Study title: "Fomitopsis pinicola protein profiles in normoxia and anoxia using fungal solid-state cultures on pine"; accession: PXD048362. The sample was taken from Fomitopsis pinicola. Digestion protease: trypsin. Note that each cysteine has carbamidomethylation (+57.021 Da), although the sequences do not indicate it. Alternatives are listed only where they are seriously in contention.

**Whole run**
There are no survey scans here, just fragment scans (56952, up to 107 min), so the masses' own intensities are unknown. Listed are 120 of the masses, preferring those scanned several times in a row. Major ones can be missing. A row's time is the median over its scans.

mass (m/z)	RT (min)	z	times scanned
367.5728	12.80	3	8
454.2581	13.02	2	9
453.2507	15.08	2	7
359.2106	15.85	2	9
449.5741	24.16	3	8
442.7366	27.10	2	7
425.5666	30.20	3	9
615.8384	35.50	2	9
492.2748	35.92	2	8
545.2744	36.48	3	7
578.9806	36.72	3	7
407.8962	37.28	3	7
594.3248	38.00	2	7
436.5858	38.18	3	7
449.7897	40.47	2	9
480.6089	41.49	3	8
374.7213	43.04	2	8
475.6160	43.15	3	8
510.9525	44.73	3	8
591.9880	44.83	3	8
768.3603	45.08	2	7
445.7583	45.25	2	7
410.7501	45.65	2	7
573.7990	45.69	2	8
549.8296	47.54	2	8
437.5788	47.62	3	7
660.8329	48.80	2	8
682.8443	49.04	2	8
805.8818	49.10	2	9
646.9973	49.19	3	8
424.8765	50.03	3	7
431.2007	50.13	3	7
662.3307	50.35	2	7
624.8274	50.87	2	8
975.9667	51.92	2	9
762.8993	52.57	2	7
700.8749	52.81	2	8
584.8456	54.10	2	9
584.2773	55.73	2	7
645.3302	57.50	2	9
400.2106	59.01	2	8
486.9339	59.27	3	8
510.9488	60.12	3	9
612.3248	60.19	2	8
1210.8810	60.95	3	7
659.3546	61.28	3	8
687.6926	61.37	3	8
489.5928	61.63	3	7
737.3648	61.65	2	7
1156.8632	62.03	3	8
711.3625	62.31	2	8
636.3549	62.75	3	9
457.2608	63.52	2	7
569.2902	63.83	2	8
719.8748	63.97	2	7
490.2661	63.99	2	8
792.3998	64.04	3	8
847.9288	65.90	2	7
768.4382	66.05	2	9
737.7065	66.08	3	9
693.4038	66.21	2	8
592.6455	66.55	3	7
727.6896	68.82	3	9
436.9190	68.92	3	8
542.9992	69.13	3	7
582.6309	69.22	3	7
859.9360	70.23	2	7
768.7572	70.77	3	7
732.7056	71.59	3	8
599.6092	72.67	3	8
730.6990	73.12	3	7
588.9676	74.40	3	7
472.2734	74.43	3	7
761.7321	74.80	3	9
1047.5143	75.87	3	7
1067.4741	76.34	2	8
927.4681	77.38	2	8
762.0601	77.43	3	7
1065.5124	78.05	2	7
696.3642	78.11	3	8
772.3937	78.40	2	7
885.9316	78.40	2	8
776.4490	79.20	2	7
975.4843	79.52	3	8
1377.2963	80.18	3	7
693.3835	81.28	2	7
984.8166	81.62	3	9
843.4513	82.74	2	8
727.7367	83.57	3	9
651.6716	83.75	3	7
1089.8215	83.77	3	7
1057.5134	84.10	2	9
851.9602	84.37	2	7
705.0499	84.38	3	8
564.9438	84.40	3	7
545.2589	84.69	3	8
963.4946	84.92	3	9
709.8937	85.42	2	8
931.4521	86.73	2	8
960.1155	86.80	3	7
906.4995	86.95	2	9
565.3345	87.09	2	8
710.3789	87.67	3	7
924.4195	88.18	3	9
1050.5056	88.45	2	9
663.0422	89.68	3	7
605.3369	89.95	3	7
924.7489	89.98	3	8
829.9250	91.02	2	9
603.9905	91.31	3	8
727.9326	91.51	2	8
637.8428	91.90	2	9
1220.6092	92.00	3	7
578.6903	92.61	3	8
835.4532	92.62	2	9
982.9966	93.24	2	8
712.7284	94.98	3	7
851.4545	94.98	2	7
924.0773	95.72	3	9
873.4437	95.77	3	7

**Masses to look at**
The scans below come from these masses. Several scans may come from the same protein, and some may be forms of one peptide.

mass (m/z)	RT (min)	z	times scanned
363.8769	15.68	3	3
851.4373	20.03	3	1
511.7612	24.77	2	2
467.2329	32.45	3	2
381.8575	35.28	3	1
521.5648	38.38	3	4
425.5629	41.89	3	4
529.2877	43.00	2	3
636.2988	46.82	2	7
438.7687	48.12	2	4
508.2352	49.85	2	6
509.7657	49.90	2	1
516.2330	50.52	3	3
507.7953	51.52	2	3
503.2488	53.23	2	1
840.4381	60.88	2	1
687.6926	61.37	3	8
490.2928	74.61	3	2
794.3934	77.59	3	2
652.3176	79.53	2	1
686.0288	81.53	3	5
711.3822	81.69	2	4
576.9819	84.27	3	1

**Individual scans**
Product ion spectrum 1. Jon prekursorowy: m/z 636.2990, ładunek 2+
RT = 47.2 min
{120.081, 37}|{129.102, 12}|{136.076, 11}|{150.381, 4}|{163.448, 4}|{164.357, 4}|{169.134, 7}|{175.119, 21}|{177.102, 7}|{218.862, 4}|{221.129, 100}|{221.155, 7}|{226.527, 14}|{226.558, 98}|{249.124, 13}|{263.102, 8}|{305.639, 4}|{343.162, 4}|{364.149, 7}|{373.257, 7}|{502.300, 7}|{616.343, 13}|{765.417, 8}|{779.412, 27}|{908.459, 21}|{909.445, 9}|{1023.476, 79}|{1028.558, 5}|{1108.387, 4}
Hits: {"TFDEYNEVVR": "99%"}
Protein: fumarate reductase (NADH) (FOMPIDRAFT_1025451, S8FCR1, Fomitopsis schrenkii)
Peak identities: 120.081 imm. F | 136.076 imm. Y | 175.119 y1 | 221.129 a2 | 249.124 b2 | 263.102 internal FD | 343.162 internal NEV | 364.149 b3 | 373.257 y3 | 502.300 y4 | 616.343 y5 | 779.412 y6 | 908.459 y7 | 1023.476 y8

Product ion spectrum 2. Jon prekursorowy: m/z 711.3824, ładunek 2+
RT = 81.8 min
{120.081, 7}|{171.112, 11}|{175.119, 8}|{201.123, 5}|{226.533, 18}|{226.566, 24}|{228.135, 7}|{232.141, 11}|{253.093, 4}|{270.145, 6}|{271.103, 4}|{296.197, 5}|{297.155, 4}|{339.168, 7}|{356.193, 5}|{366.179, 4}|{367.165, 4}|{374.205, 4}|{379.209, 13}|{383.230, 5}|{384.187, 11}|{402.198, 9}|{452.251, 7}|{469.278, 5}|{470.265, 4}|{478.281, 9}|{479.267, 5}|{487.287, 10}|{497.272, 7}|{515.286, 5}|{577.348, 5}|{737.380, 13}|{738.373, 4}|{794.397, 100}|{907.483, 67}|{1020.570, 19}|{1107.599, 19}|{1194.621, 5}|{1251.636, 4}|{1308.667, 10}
Hits: {"LGGSSLLGCVVFGR": "99%"}
Protein: fumarate reductase (NADH) (FOMPIDRAFT_1025451, S8FCR1, Fomitopsis schrenkii)
Peak identities: 120.081 imm. F | 171.112 b2 | 175.119 y1 | 201.123 internal SL | 228.135 b3 | 232.141 y2 | 297.155 b4-H2O | 374.205 a5 | 379.209 y3 | 384.187 b5-H2O | 402.198 b5 | 478.281 y4 | 487.287 a6 | 497.272 b6-H2O | 515.286 b6 | 577.348 y5 | 737.380 y6 | 794.397 y7 | 907.483 y8 | 1020.570 y9 | 1107.599 y10 | 1194.621 y11 | 1251.636 y12 | 1308.667 y13

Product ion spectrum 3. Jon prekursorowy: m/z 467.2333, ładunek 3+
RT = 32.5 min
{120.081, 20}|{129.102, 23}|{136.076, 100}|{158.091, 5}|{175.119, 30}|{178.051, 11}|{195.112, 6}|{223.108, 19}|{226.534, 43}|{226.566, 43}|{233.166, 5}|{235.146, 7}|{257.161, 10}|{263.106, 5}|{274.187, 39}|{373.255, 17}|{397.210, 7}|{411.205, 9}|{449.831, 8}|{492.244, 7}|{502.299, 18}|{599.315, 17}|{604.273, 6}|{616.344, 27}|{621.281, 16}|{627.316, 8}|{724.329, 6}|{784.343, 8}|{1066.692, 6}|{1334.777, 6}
Compared with scan 1, this peptide measures about 128.09 Da heavier. Recurring here: that scan's y1, y3, y4 and y5. Shifted by that mass: scan 1's b3 to 492.244 (b4 here).
Hits: {"KTFDEYNEVVR": "99%"}
Protein: fumarate reductase (NADH) (FOMPIDRAFT_1025451, S8FCR1, Fomitopsis schrenkii)
Peak identities: 120.081 imm. F | 136.076 imm. Y | 158.091 y1-NH3 | 175.119 y1 | 257.161 y2-NH3 | 274.187 y2 | 373.255 y3 | 492.244 b4 | 502.299 y4 | 599.315 y5-NH3 | 604.273 b5-NH3 | 616.344 y5 | 621.281 b5 | 784.343 b6

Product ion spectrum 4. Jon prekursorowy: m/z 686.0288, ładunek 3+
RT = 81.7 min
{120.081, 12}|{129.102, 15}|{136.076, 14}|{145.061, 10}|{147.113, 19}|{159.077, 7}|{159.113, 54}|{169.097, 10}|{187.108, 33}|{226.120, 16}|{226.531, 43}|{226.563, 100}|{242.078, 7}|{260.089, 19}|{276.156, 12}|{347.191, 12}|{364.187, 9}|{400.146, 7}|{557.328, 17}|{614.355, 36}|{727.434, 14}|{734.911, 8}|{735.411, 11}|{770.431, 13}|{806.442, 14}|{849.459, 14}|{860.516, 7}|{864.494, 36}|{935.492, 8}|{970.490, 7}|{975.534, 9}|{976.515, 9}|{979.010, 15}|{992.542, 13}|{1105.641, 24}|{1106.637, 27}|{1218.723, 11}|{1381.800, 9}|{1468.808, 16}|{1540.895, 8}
Hits: {"VSGDSAASYLLQHIGPLAEK": "99%"}
Protein: fumarate reductase (NADH) (FOMPIDRAFT_1025451, S8FCR1, Fomitopsis schrenkii)
Peak identities: 129.102 y1-H2O | 136.076 imm. Y | 145.061 internal SG | 147.113 y1 | 159.077 internal SA | 159.113 a2 | 169.097 b2-H2O | 187.108 b2 | 226.120 b3-H2O | 242.078 internal SGD-H2O | 260.089 internal SGD | 276.156 y2 | 347.191 y3 | 364.187 internal SYL | 557.328 y5 | 614.355 y6 | 727.434 y7 | 734.911 y13²⁺ | 735.411 y13²⁺ isotope | 770.431 y14²⁺ | 849.459 y16²⁺ | 864.494 y8 | 935.492 y18²⁺ | 970.490 y19-NH3²⁺ | 975.534 y9-NH3 | 979.010 y19²⁺ | 992.542 y9 | 1105.641 y10 | 1106.637 y10 isotope | 1218.723 y11 | 1381.800 y12 | 1468.808 y13

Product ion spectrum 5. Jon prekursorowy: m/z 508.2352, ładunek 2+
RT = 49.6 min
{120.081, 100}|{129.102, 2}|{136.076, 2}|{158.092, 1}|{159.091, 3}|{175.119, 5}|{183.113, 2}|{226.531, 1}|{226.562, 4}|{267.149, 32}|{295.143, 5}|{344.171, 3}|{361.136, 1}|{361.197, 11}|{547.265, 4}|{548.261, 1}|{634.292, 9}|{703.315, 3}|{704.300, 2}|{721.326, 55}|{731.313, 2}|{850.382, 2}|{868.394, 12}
Hits: {"FFSSGEWR": "99%"}
Protein: fumarate reductase (NADH) (FOMPIDRAFT_1025451, S8FCR1, Fomitopsis schrenkii)
Peak identities: 120.081 imm. F | 158.092 y1-NH3 | 159.091 imm. W | 175.119 y1 | 267.149 a2 | 295.143 b2 | 344.171 y2-NH3 | 361.136 internal SSGE | 361.197 y2 | 547.265 y4 | 634.292 y5 | 703.315 y6-H2O | 704.300 y6-NH3 | 721.326 y6 | 850.382 y7-H2O | 868.394 y7

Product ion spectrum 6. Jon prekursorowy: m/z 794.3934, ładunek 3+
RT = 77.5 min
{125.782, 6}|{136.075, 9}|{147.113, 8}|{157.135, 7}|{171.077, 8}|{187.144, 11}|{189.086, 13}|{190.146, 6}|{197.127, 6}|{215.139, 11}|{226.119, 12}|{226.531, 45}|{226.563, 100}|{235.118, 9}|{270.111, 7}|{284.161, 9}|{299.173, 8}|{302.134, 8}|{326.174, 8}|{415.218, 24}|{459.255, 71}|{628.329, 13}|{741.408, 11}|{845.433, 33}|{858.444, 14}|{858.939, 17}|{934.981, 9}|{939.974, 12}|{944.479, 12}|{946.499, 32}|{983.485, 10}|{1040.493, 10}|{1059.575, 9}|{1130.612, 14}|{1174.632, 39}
Hits: {"STLNSYGYSPHPLAQYLGWAR": "90%"}
Protein: Dihydroorotate oxidase (FOMPIDRAFT_1124023, S8FDL3, Fomitopsis schrenkii)
Peak identities: 136.075 imm. Y | 171.077 b2-H2O | 189.086 b2 | 284.161 b3-H2O | 858.444 y15²⁺ | 858.939 y15²⁺ isotope | 939.974 y16²⁺ | 983.485 y17²⁺ | 1040.493 y18²⁺ | 1174.632 y10

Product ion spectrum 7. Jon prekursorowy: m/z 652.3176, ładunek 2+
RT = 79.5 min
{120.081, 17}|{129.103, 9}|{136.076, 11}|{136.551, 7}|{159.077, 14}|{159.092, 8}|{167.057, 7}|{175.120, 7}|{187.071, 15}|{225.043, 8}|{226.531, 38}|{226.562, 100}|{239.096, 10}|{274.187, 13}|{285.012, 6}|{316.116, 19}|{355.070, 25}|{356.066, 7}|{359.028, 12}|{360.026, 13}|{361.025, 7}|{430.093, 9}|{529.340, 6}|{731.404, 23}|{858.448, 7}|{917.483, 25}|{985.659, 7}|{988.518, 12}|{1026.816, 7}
Hits: {"DAEAWSDAILGR": "99%"}
Protein: Ubiquitin thioesterase OTU (FOMPIDRAFT_1154771, S8ET30, Fomitopsis schrenkii)
Peak identities: 159.077 a2 | 159.092 imm. W | 175.120 y1 | 187.071 b2 | 316.116 b3 | 529.340 y5 | 731.404 y7 | 917.483 y8 | 988.518 y9

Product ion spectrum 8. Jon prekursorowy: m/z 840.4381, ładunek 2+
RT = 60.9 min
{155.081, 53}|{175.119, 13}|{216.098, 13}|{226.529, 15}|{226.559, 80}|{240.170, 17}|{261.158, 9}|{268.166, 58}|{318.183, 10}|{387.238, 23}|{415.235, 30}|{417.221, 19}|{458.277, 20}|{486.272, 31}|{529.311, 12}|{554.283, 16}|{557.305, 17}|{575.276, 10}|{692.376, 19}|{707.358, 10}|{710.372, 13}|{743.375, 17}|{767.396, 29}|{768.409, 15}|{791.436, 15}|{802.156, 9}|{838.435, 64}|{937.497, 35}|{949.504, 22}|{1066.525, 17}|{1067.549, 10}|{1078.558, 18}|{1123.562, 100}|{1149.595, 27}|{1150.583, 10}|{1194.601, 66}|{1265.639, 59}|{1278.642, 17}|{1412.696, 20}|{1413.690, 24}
Hits: {"PGLFAAGEVAGGVHGANR": "99%"}
Protein: fumarate reductase (NADH) (FOMPIDRAFT_1025451, S8FCR1, Fomitopsis schrenkii)
Peak identities: 155.081 b2 | 175.119 y1 | 240.170 a3 | 268.166 b3 | 318.183 internal GLF | 387.238 a4 | 415.235 b4 | 417.221 y4 | 458.277 a5 | 486.272 b5 | 529.311 a6 | 554.283 y5 | 557.305 b6 | 710.372 y7 | 743.375 b8 | 767.396 y8 | 838.435 y9 | 937.497 y10 | 1123.562 y12 | 1194.601 y13 | 1265.639 y14 | 1412.696 y15 | 1413.690 y15 isotope

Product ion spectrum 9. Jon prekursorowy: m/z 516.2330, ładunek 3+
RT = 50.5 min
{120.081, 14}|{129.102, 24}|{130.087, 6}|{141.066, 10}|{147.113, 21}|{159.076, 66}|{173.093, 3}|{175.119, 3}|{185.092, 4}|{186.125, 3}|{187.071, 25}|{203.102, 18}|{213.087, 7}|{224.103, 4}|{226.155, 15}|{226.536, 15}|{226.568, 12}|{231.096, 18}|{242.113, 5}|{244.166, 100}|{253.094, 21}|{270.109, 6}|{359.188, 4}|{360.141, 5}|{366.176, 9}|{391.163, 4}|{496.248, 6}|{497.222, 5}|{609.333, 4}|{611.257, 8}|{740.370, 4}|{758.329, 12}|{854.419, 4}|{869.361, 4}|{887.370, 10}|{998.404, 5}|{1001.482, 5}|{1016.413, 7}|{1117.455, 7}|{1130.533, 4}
Hits: {"DATEEFNMLHDPK": "99%"}
Protein: fumarate reductase (NADH) (FOMPIDRAFT_1025451, S8FCR1, Fomitopsis schrenkii)
Peak identities: 120.081 imm. F | 129.102 y1-H2O | 130.087 y1-NH3 | 147.113 y1 | 159.076 a2 | 173.093 internal AT | 185.092 internal DP-CO | 187.071 b2 | 203.102 internal TE-CO | 213.087 internal DP | 226.155 y2-H2O | 231.096 internal TE | 244.166 y2 | 253.094 internal HD | 270.109 b3-H2O | 359.188 y3 | 360.141 internal TEE | 366.176 internal LHD | 391.163 internal EFN | 496.248 y4 | 609.333 y5 | 740.370 y6 | 854.419 y7 | 1001.482 y8 | 1130.533 y9

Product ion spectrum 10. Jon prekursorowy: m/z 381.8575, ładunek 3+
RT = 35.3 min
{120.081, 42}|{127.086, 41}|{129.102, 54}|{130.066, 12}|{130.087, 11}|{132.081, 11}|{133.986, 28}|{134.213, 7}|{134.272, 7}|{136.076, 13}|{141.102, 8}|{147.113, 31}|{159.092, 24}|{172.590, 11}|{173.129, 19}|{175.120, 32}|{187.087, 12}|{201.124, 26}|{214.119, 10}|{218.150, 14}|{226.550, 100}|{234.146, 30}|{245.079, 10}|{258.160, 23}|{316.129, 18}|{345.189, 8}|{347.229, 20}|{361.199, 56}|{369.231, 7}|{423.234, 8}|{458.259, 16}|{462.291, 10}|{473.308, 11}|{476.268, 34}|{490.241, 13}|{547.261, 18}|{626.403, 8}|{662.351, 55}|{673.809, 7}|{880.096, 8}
Compared with scan 5, the neutral mass is about 128.09 Da heavier. The peaks in common include scan 5's y1, y2 and y4. Shifted by that mass: that scan's b2 to 423.234 (b3 here).
Hits: {"KFFSSGEWR": "90%"}
Protein: fumarate reductase (NADH) (FOMPIDRAFT_1025451, S8FCR1, Fomitopsis schrenkii)
Peak identities: 120.081 imm. F | 159.092 imm. W | 172.590 y2-NH3²⁺ | 175.120 y1 | 258.160 b2-H2O | 361.199 y2 | 423.234 b3 | 490.241 y3 | 547.261 y4

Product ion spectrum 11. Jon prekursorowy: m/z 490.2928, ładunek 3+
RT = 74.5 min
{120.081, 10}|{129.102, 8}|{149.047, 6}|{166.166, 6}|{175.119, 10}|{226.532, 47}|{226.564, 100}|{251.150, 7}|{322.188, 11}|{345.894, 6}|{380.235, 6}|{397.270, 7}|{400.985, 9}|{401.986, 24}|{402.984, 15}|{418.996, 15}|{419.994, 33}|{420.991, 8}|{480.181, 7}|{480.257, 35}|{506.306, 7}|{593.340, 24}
Hits: {"LHAIALGTVLGFTR": "75%", "LHALALGTVLGFTR": "15%"}
Protein: Dihydroorotate oxidase (FOMPIDRAFT_1124023, S8FDL3, Fomitopsis schrenkii)
Peak identities for the leading candidate: 120.081 imm. F | 175.119 y1 | 251.150 b2 | 322.188 b3 | 480.257 y4 | 506.306 b5 | 593.340 y5

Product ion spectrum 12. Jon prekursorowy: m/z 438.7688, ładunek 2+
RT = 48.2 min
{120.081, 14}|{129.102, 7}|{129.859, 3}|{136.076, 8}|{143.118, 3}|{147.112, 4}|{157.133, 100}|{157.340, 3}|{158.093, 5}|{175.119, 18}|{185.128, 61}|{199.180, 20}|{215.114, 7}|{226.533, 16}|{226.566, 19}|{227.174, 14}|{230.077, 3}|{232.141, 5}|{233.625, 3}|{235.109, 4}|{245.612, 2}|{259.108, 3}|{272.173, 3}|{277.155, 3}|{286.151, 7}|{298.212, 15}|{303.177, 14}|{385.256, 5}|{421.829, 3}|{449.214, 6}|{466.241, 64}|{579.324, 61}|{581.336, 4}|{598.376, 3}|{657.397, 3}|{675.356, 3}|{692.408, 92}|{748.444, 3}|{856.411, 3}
Hits: {"AILLYAGR": "99%"}
Protein: fumarate reductase (NADH) (FOMPIDRAFT_1025451, S8FCR1, Fomitopsis schrenkii)
Peak identities: 136.076 imm. Y | 157.133 a2 | 158.093 y1-NH3 | 175.119 y1 | 185.128 b2 | 199.180 internal IL-CO | 215.114 y2-NH3 | 227.174 internal IL | 232.141 y2 | 233.625 y4²⁺ | 235.109 internal YA | 277.155 internal LY | 286.151 y3-NH3 | 298.212 b3 | 303.177 y3 | 449.214 y4-NH3 | 466.241 y4 | 579.324 y5 | 692.408 y6

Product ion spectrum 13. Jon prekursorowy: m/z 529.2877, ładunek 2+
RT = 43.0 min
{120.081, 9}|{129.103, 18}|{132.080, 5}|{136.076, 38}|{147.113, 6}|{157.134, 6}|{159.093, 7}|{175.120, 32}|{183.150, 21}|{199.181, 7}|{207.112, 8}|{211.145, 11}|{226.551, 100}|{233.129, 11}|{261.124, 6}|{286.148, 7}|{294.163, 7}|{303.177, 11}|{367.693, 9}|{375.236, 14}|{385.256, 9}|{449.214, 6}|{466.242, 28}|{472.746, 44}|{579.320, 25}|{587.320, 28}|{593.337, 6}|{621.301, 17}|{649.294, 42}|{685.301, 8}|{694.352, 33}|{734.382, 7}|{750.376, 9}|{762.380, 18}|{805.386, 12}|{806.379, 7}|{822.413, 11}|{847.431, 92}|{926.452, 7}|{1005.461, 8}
Hits: {"LPPYPDVTR": "99%"}
Protein: Dihydroorotate oxidase (FOMPIDRAFT_1124023, S8FDL3, Fomitopsis schrenkii)
Peak identities: 136.076 imm. Y | 175.120 y1 | 183.150 a2 | 211.145 b2 | 294.163 y5²⁺ | 375.236 y3 | 472.746 y8²⁺ | 587.320 y5 | 750.376 y6 | 847.431 y7
Apparently also in the isolation window: AYREEIQDLYQR (3+, m/z 528.60): 303.177 y2 | 466.242 y3 | 649.294 b5 | 694.352 y5 | 762.380 b6 | 822.413 y6 | 1005.461 b8

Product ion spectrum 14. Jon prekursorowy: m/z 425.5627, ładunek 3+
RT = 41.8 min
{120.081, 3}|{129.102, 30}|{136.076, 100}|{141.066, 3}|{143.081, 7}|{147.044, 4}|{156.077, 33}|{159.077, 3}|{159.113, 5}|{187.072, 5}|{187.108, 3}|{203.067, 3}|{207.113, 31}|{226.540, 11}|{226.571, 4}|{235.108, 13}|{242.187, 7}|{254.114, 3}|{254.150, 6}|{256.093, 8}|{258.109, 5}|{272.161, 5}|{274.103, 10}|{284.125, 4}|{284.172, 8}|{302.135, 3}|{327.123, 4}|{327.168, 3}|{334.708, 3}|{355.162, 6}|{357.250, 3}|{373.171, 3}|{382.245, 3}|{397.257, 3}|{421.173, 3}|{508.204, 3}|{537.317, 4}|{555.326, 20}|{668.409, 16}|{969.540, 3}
Hits: {"YAADSVIGTLKH": "99%"}
Protein: fumarate reductase (NADH) (FOMPIDRAFT_1025451, S8FCR1, Fomitopsis schrenkii)
Peak identities: 136.076 imm. Y | 141.066 internal GT-H2O | 143.081 internal AA | 156.077 y1 | 159.077 internal GT | 159.113 internal SV-CO | 187.072 internal AD | 187.108 internal SV | 203.067 internal DS | 207.113 a2 | 235.108 b2 | 242.187 internal LK | 254.150 internal IGT-H2O | 256.093 internal ADS-H2O | 258.109 internal AAD | 272.161 internal IGT | 274.103 internal ADS | 284.125 internal DSV-H2O | 284.172 y2 | 302.135 internal DSV | 334.708 y6²⁺ | 373.171 internal ADSV | 397.257 y3 | 421.173 b4 | 508.204 b5 | 537.317 y5-H2O | 555.326 y5 | 668.409 y6 | 969.540 y9

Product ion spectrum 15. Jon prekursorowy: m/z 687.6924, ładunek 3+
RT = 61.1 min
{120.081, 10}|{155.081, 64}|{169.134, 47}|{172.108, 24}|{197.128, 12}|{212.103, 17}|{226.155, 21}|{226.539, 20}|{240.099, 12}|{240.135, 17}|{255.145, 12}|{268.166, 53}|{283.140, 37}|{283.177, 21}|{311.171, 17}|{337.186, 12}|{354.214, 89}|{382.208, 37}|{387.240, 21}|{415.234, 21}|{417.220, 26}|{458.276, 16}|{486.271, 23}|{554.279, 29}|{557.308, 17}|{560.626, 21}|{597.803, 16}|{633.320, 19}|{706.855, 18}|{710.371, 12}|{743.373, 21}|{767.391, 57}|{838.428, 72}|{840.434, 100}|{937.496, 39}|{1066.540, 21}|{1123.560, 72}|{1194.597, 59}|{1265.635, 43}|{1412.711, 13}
Compared with scan 8, this peptide measures about 381.19 Da heavier. Recurring here: that scan's y7, y8, y9, y10, y12, y13, y14 and y15.
Hits: {"AGGPVPGLFAAGEVAGGVHGANR": "99%"}
Protein: fumarate reductase (NADH) (FOMPIDRAFT_1025451, S8FCR1, Fomitopsis schrenkii)
Peak identities: 120.081 imm. F | 155.081 internal GP | 169.134 internal PV-CO | 197.128 internal PV | 212.103 internal GGP | 255.145 a4 | 268.166 internal PGL | 283.140 b4 | 311.171 internal GGPV | 354.214 a5 | 382.208 b5 | 415.234 internal PGLF | 417.220 y4 | 486.271 internal PGLFA | 554.279 y5 | 557.308 internal PGLFAA | 597.803 y13²⁺ | 633.320 y14²⁺ | 706.855 y15²⁺ | 710.371 y7 | 767.391 y8 | 838.428 y9 | 840.434 y18²⁺ | 937.496 y10 | 1066.540 y11 | 1123.560 y12 | 1194.597 y13 | 1265.635 y14 | 1412.711 y15

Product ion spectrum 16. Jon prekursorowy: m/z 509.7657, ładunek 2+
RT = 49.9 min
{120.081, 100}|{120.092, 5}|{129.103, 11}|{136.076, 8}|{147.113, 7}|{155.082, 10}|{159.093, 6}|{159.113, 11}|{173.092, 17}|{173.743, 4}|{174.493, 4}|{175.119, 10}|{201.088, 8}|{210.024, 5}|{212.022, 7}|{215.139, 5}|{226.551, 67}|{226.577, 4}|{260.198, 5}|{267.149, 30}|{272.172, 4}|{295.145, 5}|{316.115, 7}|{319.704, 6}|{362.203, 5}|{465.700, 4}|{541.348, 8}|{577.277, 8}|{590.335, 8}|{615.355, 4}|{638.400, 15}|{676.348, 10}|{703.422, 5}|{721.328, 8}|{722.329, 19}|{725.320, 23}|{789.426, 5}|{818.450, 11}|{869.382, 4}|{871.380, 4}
Hits: {"AEDLAQMIK": "90%"}
Protein: Dihydroorotate oxidase (FOMPIDRAFT_1124023, S8FDL3, Fomitopsis schrenkii)
Peak identities: 129.103 y1-H2O | 147.113 y1 | 173.092 a2 | 201.088 b2 | 260.198 y2 | 316.115 b3 | 590.335 y5 | 703.422 y6 | 818.450 y7
Apparently also in the isolation window: QRYEVLTPGVIPR (3+, m/z 509.96): 175.119 y1 | 272.172 y2 | 541.348 y5 | 577.277 b4 | 638.400 y6 | 676.348 b5 | 789.426 b6

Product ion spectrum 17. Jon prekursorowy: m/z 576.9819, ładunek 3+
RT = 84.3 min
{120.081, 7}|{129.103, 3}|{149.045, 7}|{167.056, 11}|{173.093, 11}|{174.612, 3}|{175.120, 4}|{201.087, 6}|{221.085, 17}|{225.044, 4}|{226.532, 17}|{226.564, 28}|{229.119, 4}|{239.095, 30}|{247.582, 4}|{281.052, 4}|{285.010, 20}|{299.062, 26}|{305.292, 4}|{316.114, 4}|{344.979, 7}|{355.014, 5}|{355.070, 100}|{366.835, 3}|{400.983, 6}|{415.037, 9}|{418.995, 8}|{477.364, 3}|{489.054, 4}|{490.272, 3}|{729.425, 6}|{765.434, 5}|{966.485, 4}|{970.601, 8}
Against scan 16, this peptide measures about 710.41 Da heavier. Shared peaks include that scan's b2 and b3. Shifted by that mass: scan 16's y2 to 970.601 (y8 here).
Hits: {"AEDLAQMIKDVQVLR": "90%"}
Protein: Dihydroorotate oxidase (FOMPIDRAFT_1124023, S8FDL3, Fomitopsis schrenkii)
Peak identities: 173.093 a2 | 175.120 y1 | 201.087 b2 | 316.114 b3 | 729.425 y6 | 970.601 y8

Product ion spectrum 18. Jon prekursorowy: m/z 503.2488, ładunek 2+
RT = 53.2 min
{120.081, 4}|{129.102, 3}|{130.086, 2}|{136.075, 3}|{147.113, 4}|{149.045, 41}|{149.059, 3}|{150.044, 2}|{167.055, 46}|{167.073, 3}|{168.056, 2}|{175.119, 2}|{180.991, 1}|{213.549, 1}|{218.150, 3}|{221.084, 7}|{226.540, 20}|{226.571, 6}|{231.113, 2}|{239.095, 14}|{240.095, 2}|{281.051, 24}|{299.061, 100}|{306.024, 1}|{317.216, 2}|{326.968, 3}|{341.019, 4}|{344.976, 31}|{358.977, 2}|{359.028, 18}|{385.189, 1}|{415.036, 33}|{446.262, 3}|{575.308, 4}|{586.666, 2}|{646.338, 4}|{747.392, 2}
Hits: {"(pyro)-QFTAEEVAK": "90%"}
Protein: fumarate reductase (NADH) (FOMPIDRAFT_1025451, S8FCR1, Fomitopsis schrenkii)
Peak identities: 120.081 imm. F | 129.102 y1-H2O | 130.086 y1-NH3 | 147.113 y1 | 218.150 y2 | 231.113 a2 | 317.216 y3 | 446.262 y4 | 575.308 y5 | 646.338 y6 | 747.392 y7

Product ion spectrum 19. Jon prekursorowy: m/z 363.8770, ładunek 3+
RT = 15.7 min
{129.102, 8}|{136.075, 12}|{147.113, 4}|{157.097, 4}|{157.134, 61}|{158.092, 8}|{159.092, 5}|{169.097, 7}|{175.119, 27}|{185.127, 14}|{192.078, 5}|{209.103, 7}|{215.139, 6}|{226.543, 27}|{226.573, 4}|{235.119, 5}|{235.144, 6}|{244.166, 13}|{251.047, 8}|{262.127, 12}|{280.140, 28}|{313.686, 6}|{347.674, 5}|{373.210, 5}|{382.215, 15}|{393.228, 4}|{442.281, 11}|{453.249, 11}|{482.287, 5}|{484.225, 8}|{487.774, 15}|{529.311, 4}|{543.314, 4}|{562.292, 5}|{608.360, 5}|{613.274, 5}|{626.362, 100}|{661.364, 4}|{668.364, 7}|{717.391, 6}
Hits: {"ALAAHPSPAVR": "99%"}
Protein: Dihydroorotate oxidase (FOMPIDRAFT_1124023, S8FDL3, Fomitopsis schrenkii)
Peak identities: 157.134 a2 | 158.092 y1-NH3 | 169.097 internal PA | 175.119 y1 | 185.127 b2 | 209.103 internal AH | 235.119 internal HP | 280.140 internal AAH | 313.686 y6²⁺ | 373.210 b8²⁺ | 382.215 y7²⁺ | 393.228 internal LAAH | 442.281 y4 | 453.249 y9²⁺ | 529.311 y5 | 543.314 b6-H2O | 608.360 y6-H2O | 626.362 y6

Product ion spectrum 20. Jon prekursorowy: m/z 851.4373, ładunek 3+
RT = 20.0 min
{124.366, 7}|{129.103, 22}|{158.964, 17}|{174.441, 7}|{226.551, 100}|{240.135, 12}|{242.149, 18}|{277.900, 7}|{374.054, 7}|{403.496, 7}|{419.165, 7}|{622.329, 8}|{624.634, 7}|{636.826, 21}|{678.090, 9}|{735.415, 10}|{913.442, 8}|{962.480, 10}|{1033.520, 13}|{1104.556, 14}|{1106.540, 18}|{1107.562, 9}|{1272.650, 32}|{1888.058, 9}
Hits: {"LGAVSGHLGGESSKPAAAAAEEKSEAK": "90%"}
Protein: fumarate reductase (NADH) (FOMPIDRAFT_1025451, S8FCR1, Fomitopsis schrenkii)
Peak identities: 129.103 y1-H2O | 240.135 internal PAA | 242.149 b3 | 622.329 b7 | 636.826 y13²⁺ | 735.415 b8 | 962.480 y9 | 1033.520 y10 | 1104.556 y11 | 1106.540 y23²⁺ | 1272.650 y13

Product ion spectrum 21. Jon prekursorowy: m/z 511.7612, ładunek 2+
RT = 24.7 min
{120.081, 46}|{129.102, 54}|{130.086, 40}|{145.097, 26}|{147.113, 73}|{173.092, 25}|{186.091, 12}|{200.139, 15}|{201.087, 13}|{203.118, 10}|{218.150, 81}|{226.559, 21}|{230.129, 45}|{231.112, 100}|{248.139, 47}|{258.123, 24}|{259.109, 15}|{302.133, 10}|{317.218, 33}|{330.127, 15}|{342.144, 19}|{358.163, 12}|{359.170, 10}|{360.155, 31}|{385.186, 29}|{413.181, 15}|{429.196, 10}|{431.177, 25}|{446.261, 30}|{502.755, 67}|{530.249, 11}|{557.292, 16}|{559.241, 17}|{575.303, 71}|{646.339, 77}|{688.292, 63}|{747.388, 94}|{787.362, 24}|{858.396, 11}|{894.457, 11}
Relative to scan 18, the neutral mass is about 17.02 Da heavier. Recurring here: that scan's y1, y2, y3, y4, y5, y6 and y7.
Hits: {"QFTAEEVAK": "99%"}
Protein: fumarate reductase (NADH) (FOMPIDRAFT_1025451, S8FCR1, Fomitopsis schrenkii)
Peak identities: 120.081 imm. F | 129.102 y1-H2O | 130.086 y1-NH3 | 145.097 internal TA-CO | 147.113 y1 | 173.092 internal TA | 200.139 y2-H2O | 201.087 internal AE | 218.150 y2 | 248.139 a2 | 258.123 b2-H2O | 259.109 b2-NH3 | 302.133 internal TAE | 317.218 y3 | 330.127 internal AEE | 358.163 internal EEV | 359.170 b3-H2O | 360.155 b3-NH3 | 429.196 internal AEEV | 431.177 internal TAEE | 446.261 y4 | 502.755 precursor-H2O²⁺ | 557.292 y5-H2O | 575.303 y5 | 646.339 y6 | 688.292 b6-H2O | 747.388 y7 | 787.362 b7-H2O | 858.396 b8-H2O | 894.457 y8

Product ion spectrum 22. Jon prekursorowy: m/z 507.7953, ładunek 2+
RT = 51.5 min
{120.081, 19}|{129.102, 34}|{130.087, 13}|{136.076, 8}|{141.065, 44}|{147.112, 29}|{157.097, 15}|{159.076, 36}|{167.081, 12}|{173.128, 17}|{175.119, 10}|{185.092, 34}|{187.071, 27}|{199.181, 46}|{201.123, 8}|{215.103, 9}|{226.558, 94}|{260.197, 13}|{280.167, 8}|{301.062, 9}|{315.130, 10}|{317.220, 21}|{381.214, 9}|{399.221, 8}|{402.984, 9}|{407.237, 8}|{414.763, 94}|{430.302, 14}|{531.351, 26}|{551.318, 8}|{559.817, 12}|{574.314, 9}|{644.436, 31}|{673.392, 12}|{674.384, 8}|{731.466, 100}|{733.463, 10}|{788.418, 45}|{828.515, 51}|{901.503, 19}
Hits: {"ADPSLTIGLK": "99%"}
Protein: Dihydroorotate oxidase (FOMPIDRAFT_1124023, S8FDL3, Fomitopsis schrenkii)
Peak identities: 129.102 y1-H2O | 130.087 y1-NH3 | 147.112 y1 | 157.097 internal PS-CO | 159.076 a2 | 167.081 internal PS-H2O | 173.128 internal SL-CO | 185.092 internal PS | 187.071 b2 | 201.123 internal SL | 260.197 y2 | 317.220 y3 | 399.221 internal PSLT | 414.763 y8²⁺ | 430.302 y4 | 531.351 y5 | 644.436 y6 | 731.466 y7 | 828.515 y8

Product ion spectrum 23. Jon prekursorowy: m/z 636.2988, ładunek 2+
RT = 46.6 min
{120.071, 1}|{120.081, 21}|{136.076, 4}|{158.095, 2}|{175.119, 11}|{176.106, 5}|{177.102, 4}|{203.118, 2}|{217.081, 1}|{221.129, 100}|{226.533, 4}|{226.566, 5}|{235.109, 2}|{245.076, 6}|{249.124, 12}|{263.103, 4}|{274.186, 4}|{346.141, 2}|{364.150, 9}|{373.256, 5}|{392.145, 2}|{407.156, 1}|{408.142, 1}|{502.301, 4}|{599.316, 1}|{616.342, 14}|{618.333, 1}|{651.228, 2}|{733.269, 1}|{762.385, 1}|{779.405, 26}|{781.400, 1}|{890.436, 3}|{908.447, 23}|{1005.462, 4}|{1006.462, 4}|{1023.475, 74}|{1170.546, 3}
Same precursor as scan 1. The peaks in common include that scan's b3, y1, y3, y4, y5, y6, y7 and y8.
Hits: {"TFDEYNEVVR": "99%"}
Protein: fumarate reductase (NADH) (FOMPIDRAFT_1025451, S8FCR1, Fomitopsis schrenkii)
Peak identities: 120.081 imm. F | 136.076 imm. Y | 175.119 y1 | 217.081 internal DE-CO | 221.129 a2 | 235.109 internal FD-CO | 245.076 internal DE | 249.124 b2 | 263.103 internal FD | 274.186 y2 | 346.141 b3-H2O | 364.150 b3 | 373.256 y3 | 392.145 internal FDE | 407.156 internal EYN | 408.142 internal DEY | 502.301 y4 | 599.316 y5-NH3 | 616.342 y5 | 762.385 y6-NH3 | 779.405 y6 | 890.436 y7-H2O | 908.447 y7 | 1005.462 y8-H2O | 1006.462 y8-H2O isotope | 1023.475 y8 | 1170.546 y9

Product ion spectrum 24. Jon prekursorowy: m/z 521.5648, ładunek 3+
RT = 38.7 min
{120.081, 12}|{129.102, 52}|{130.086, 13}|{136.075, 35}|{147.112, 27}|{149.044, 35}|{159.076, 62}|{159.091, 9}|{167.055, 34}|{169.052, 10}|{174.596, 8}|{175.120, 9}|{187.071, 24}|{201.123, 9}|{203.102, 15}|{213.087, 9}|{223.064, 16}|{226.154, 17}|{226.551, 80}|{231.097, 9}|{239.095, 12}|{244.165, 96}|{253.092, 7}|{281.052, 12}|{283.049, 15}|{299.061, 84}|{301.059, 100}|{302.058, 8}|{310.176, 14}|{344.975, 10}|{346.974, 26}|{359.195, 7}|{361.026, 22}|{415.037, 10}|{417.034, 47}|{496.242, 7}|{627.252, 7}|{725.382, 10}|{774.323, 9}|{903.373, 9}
Compared with scan 9, this peptide measures about 16.00 Da heavier. Shared peaks include that scan's b2, y1, y2 and y3.
Hits: {"DATEEFNM(ox)LHDPK": "90%"}
Protein: fumarate reductase (NADH) (FOMPIDRAFT_1025451, S8FCR1, Fomitopsis schrenkii)
Peak identities: 120.081 imm. F | 129.102 y1-H2O | 130.086 y1-NH3 | 147.112 y1 | 159.076 a2 | 187.071 b2 | 226.154 y2-H2O | 244.165 y2 | 359.195 y3

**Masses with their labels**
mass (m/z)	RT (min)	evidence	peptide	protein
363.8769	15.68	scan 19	ALAAHPSPAVR	Dihydroorotate oxidase (S8FDL3)
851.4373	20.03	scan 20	LGAVSGHLGGESSKPAAAAAEEKSEAK	fumarate reductase (NADH) (S8FCR1)
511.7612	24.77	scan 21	QFTAEEVAK	fumarate reductase (NADH) (S8FCR1)
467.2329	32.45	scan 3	KTFDEYNEVVR	fumarate reductase (NADH) (S8FCR1)
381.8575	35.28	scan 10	KFFSSGEWR	fumarate reductase (NADH) (S8FCR1)
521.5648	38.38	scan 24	DATEEFNM(ox)LHDPK	fumarate reductase (NADH) (S8FCR1)
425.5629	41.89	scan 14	YAADSVIGTLKH	fumarate reductase (NADH) (S8FCR1)
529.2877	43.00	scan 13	LPPYPDVTR	Dihydroorotate oxidase (S8FDL3)
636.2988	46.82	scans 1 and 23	TFDEYNEVVR	fumarate reductase (NADH) (S8FCR1)
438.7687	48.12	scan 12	AILLYAGR	fumarate reductase (NADH) (S8FCR1)
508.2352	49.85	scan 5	FFSSGEWR	fumarate reductase (NADH) (S8FCR1)
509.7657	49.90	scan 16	AEDLAQMIK	Dihydroorotate oxidase (S8FDL3)
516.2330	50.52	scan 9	DATEEFNMLHDPK	fumarate reductase (NADH) (S8FCR1)
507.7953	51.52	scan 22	ADPSLTIGLK	Dihydroorotate oxidase (S8FDL3)
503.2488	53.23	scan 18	(pyro)-QFTAEEVAK	fumarate reductase (NADH) (S8FCR1)
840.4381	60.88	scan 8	PGLFAAGEVAGGVHGANR	fumarate reductase (NADH) (S8FCR1)
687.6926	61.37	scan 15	AGGPVPGLFAAGEVAGGVHGANR	fumarate reductase (NADH) (S8FCR1)
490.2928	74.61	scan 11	LHAIALGTVLGFTR (I or L uncertain)	Dihydroorotate oxidase (S8FDL3)
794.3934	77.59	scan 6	STLNSYGYSPHPLAQYLGWAR	Dihydroorotate oxidase (S8FDL3)
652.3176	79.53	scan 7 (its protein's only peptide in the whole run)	DAEAWSDAILGR	Ubiquitin thioesterase OTU (S8ET30) (rests on one peptide)
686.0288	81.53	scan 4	VSGDSAASYLLQHIGPLAEK	fumarate reductase (NADH) (S8FCR1)
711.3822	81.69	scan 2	LGGSSLLGCVVFGR	fumarate reductase (NADH) (S8FCR1)
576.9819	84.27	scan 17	AEDLAQMIKDVQVLR	Dihydroorotate oxidase (S8FDL3)

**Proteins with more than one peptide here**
- Scans 1, 2, 3, 4, 5, 8, 9, 10, 12, 14, 15, 18, 20, 21, 23 and 24: 13 peptides of fumarate reductase (NADH) (FOMPIDRAFT_1025451, S8FCR1, Fomitopsis schrenkii). These scans cover residues 352-362, 371-379, 412-468, 473-499, 506-514, 545-565 and 570-581 of its 581 residues.
- Scans 6, 11, 13, 16, 17, 19 and 22: 7 peptides of Dihydroorotate oxidase (FOMPIDRAFT_1124023, S8FDL3, Fomitopsis schrenkii). These scans cover residues 66-86, 113-127, 178-196 and 270-294 of its 342 residues.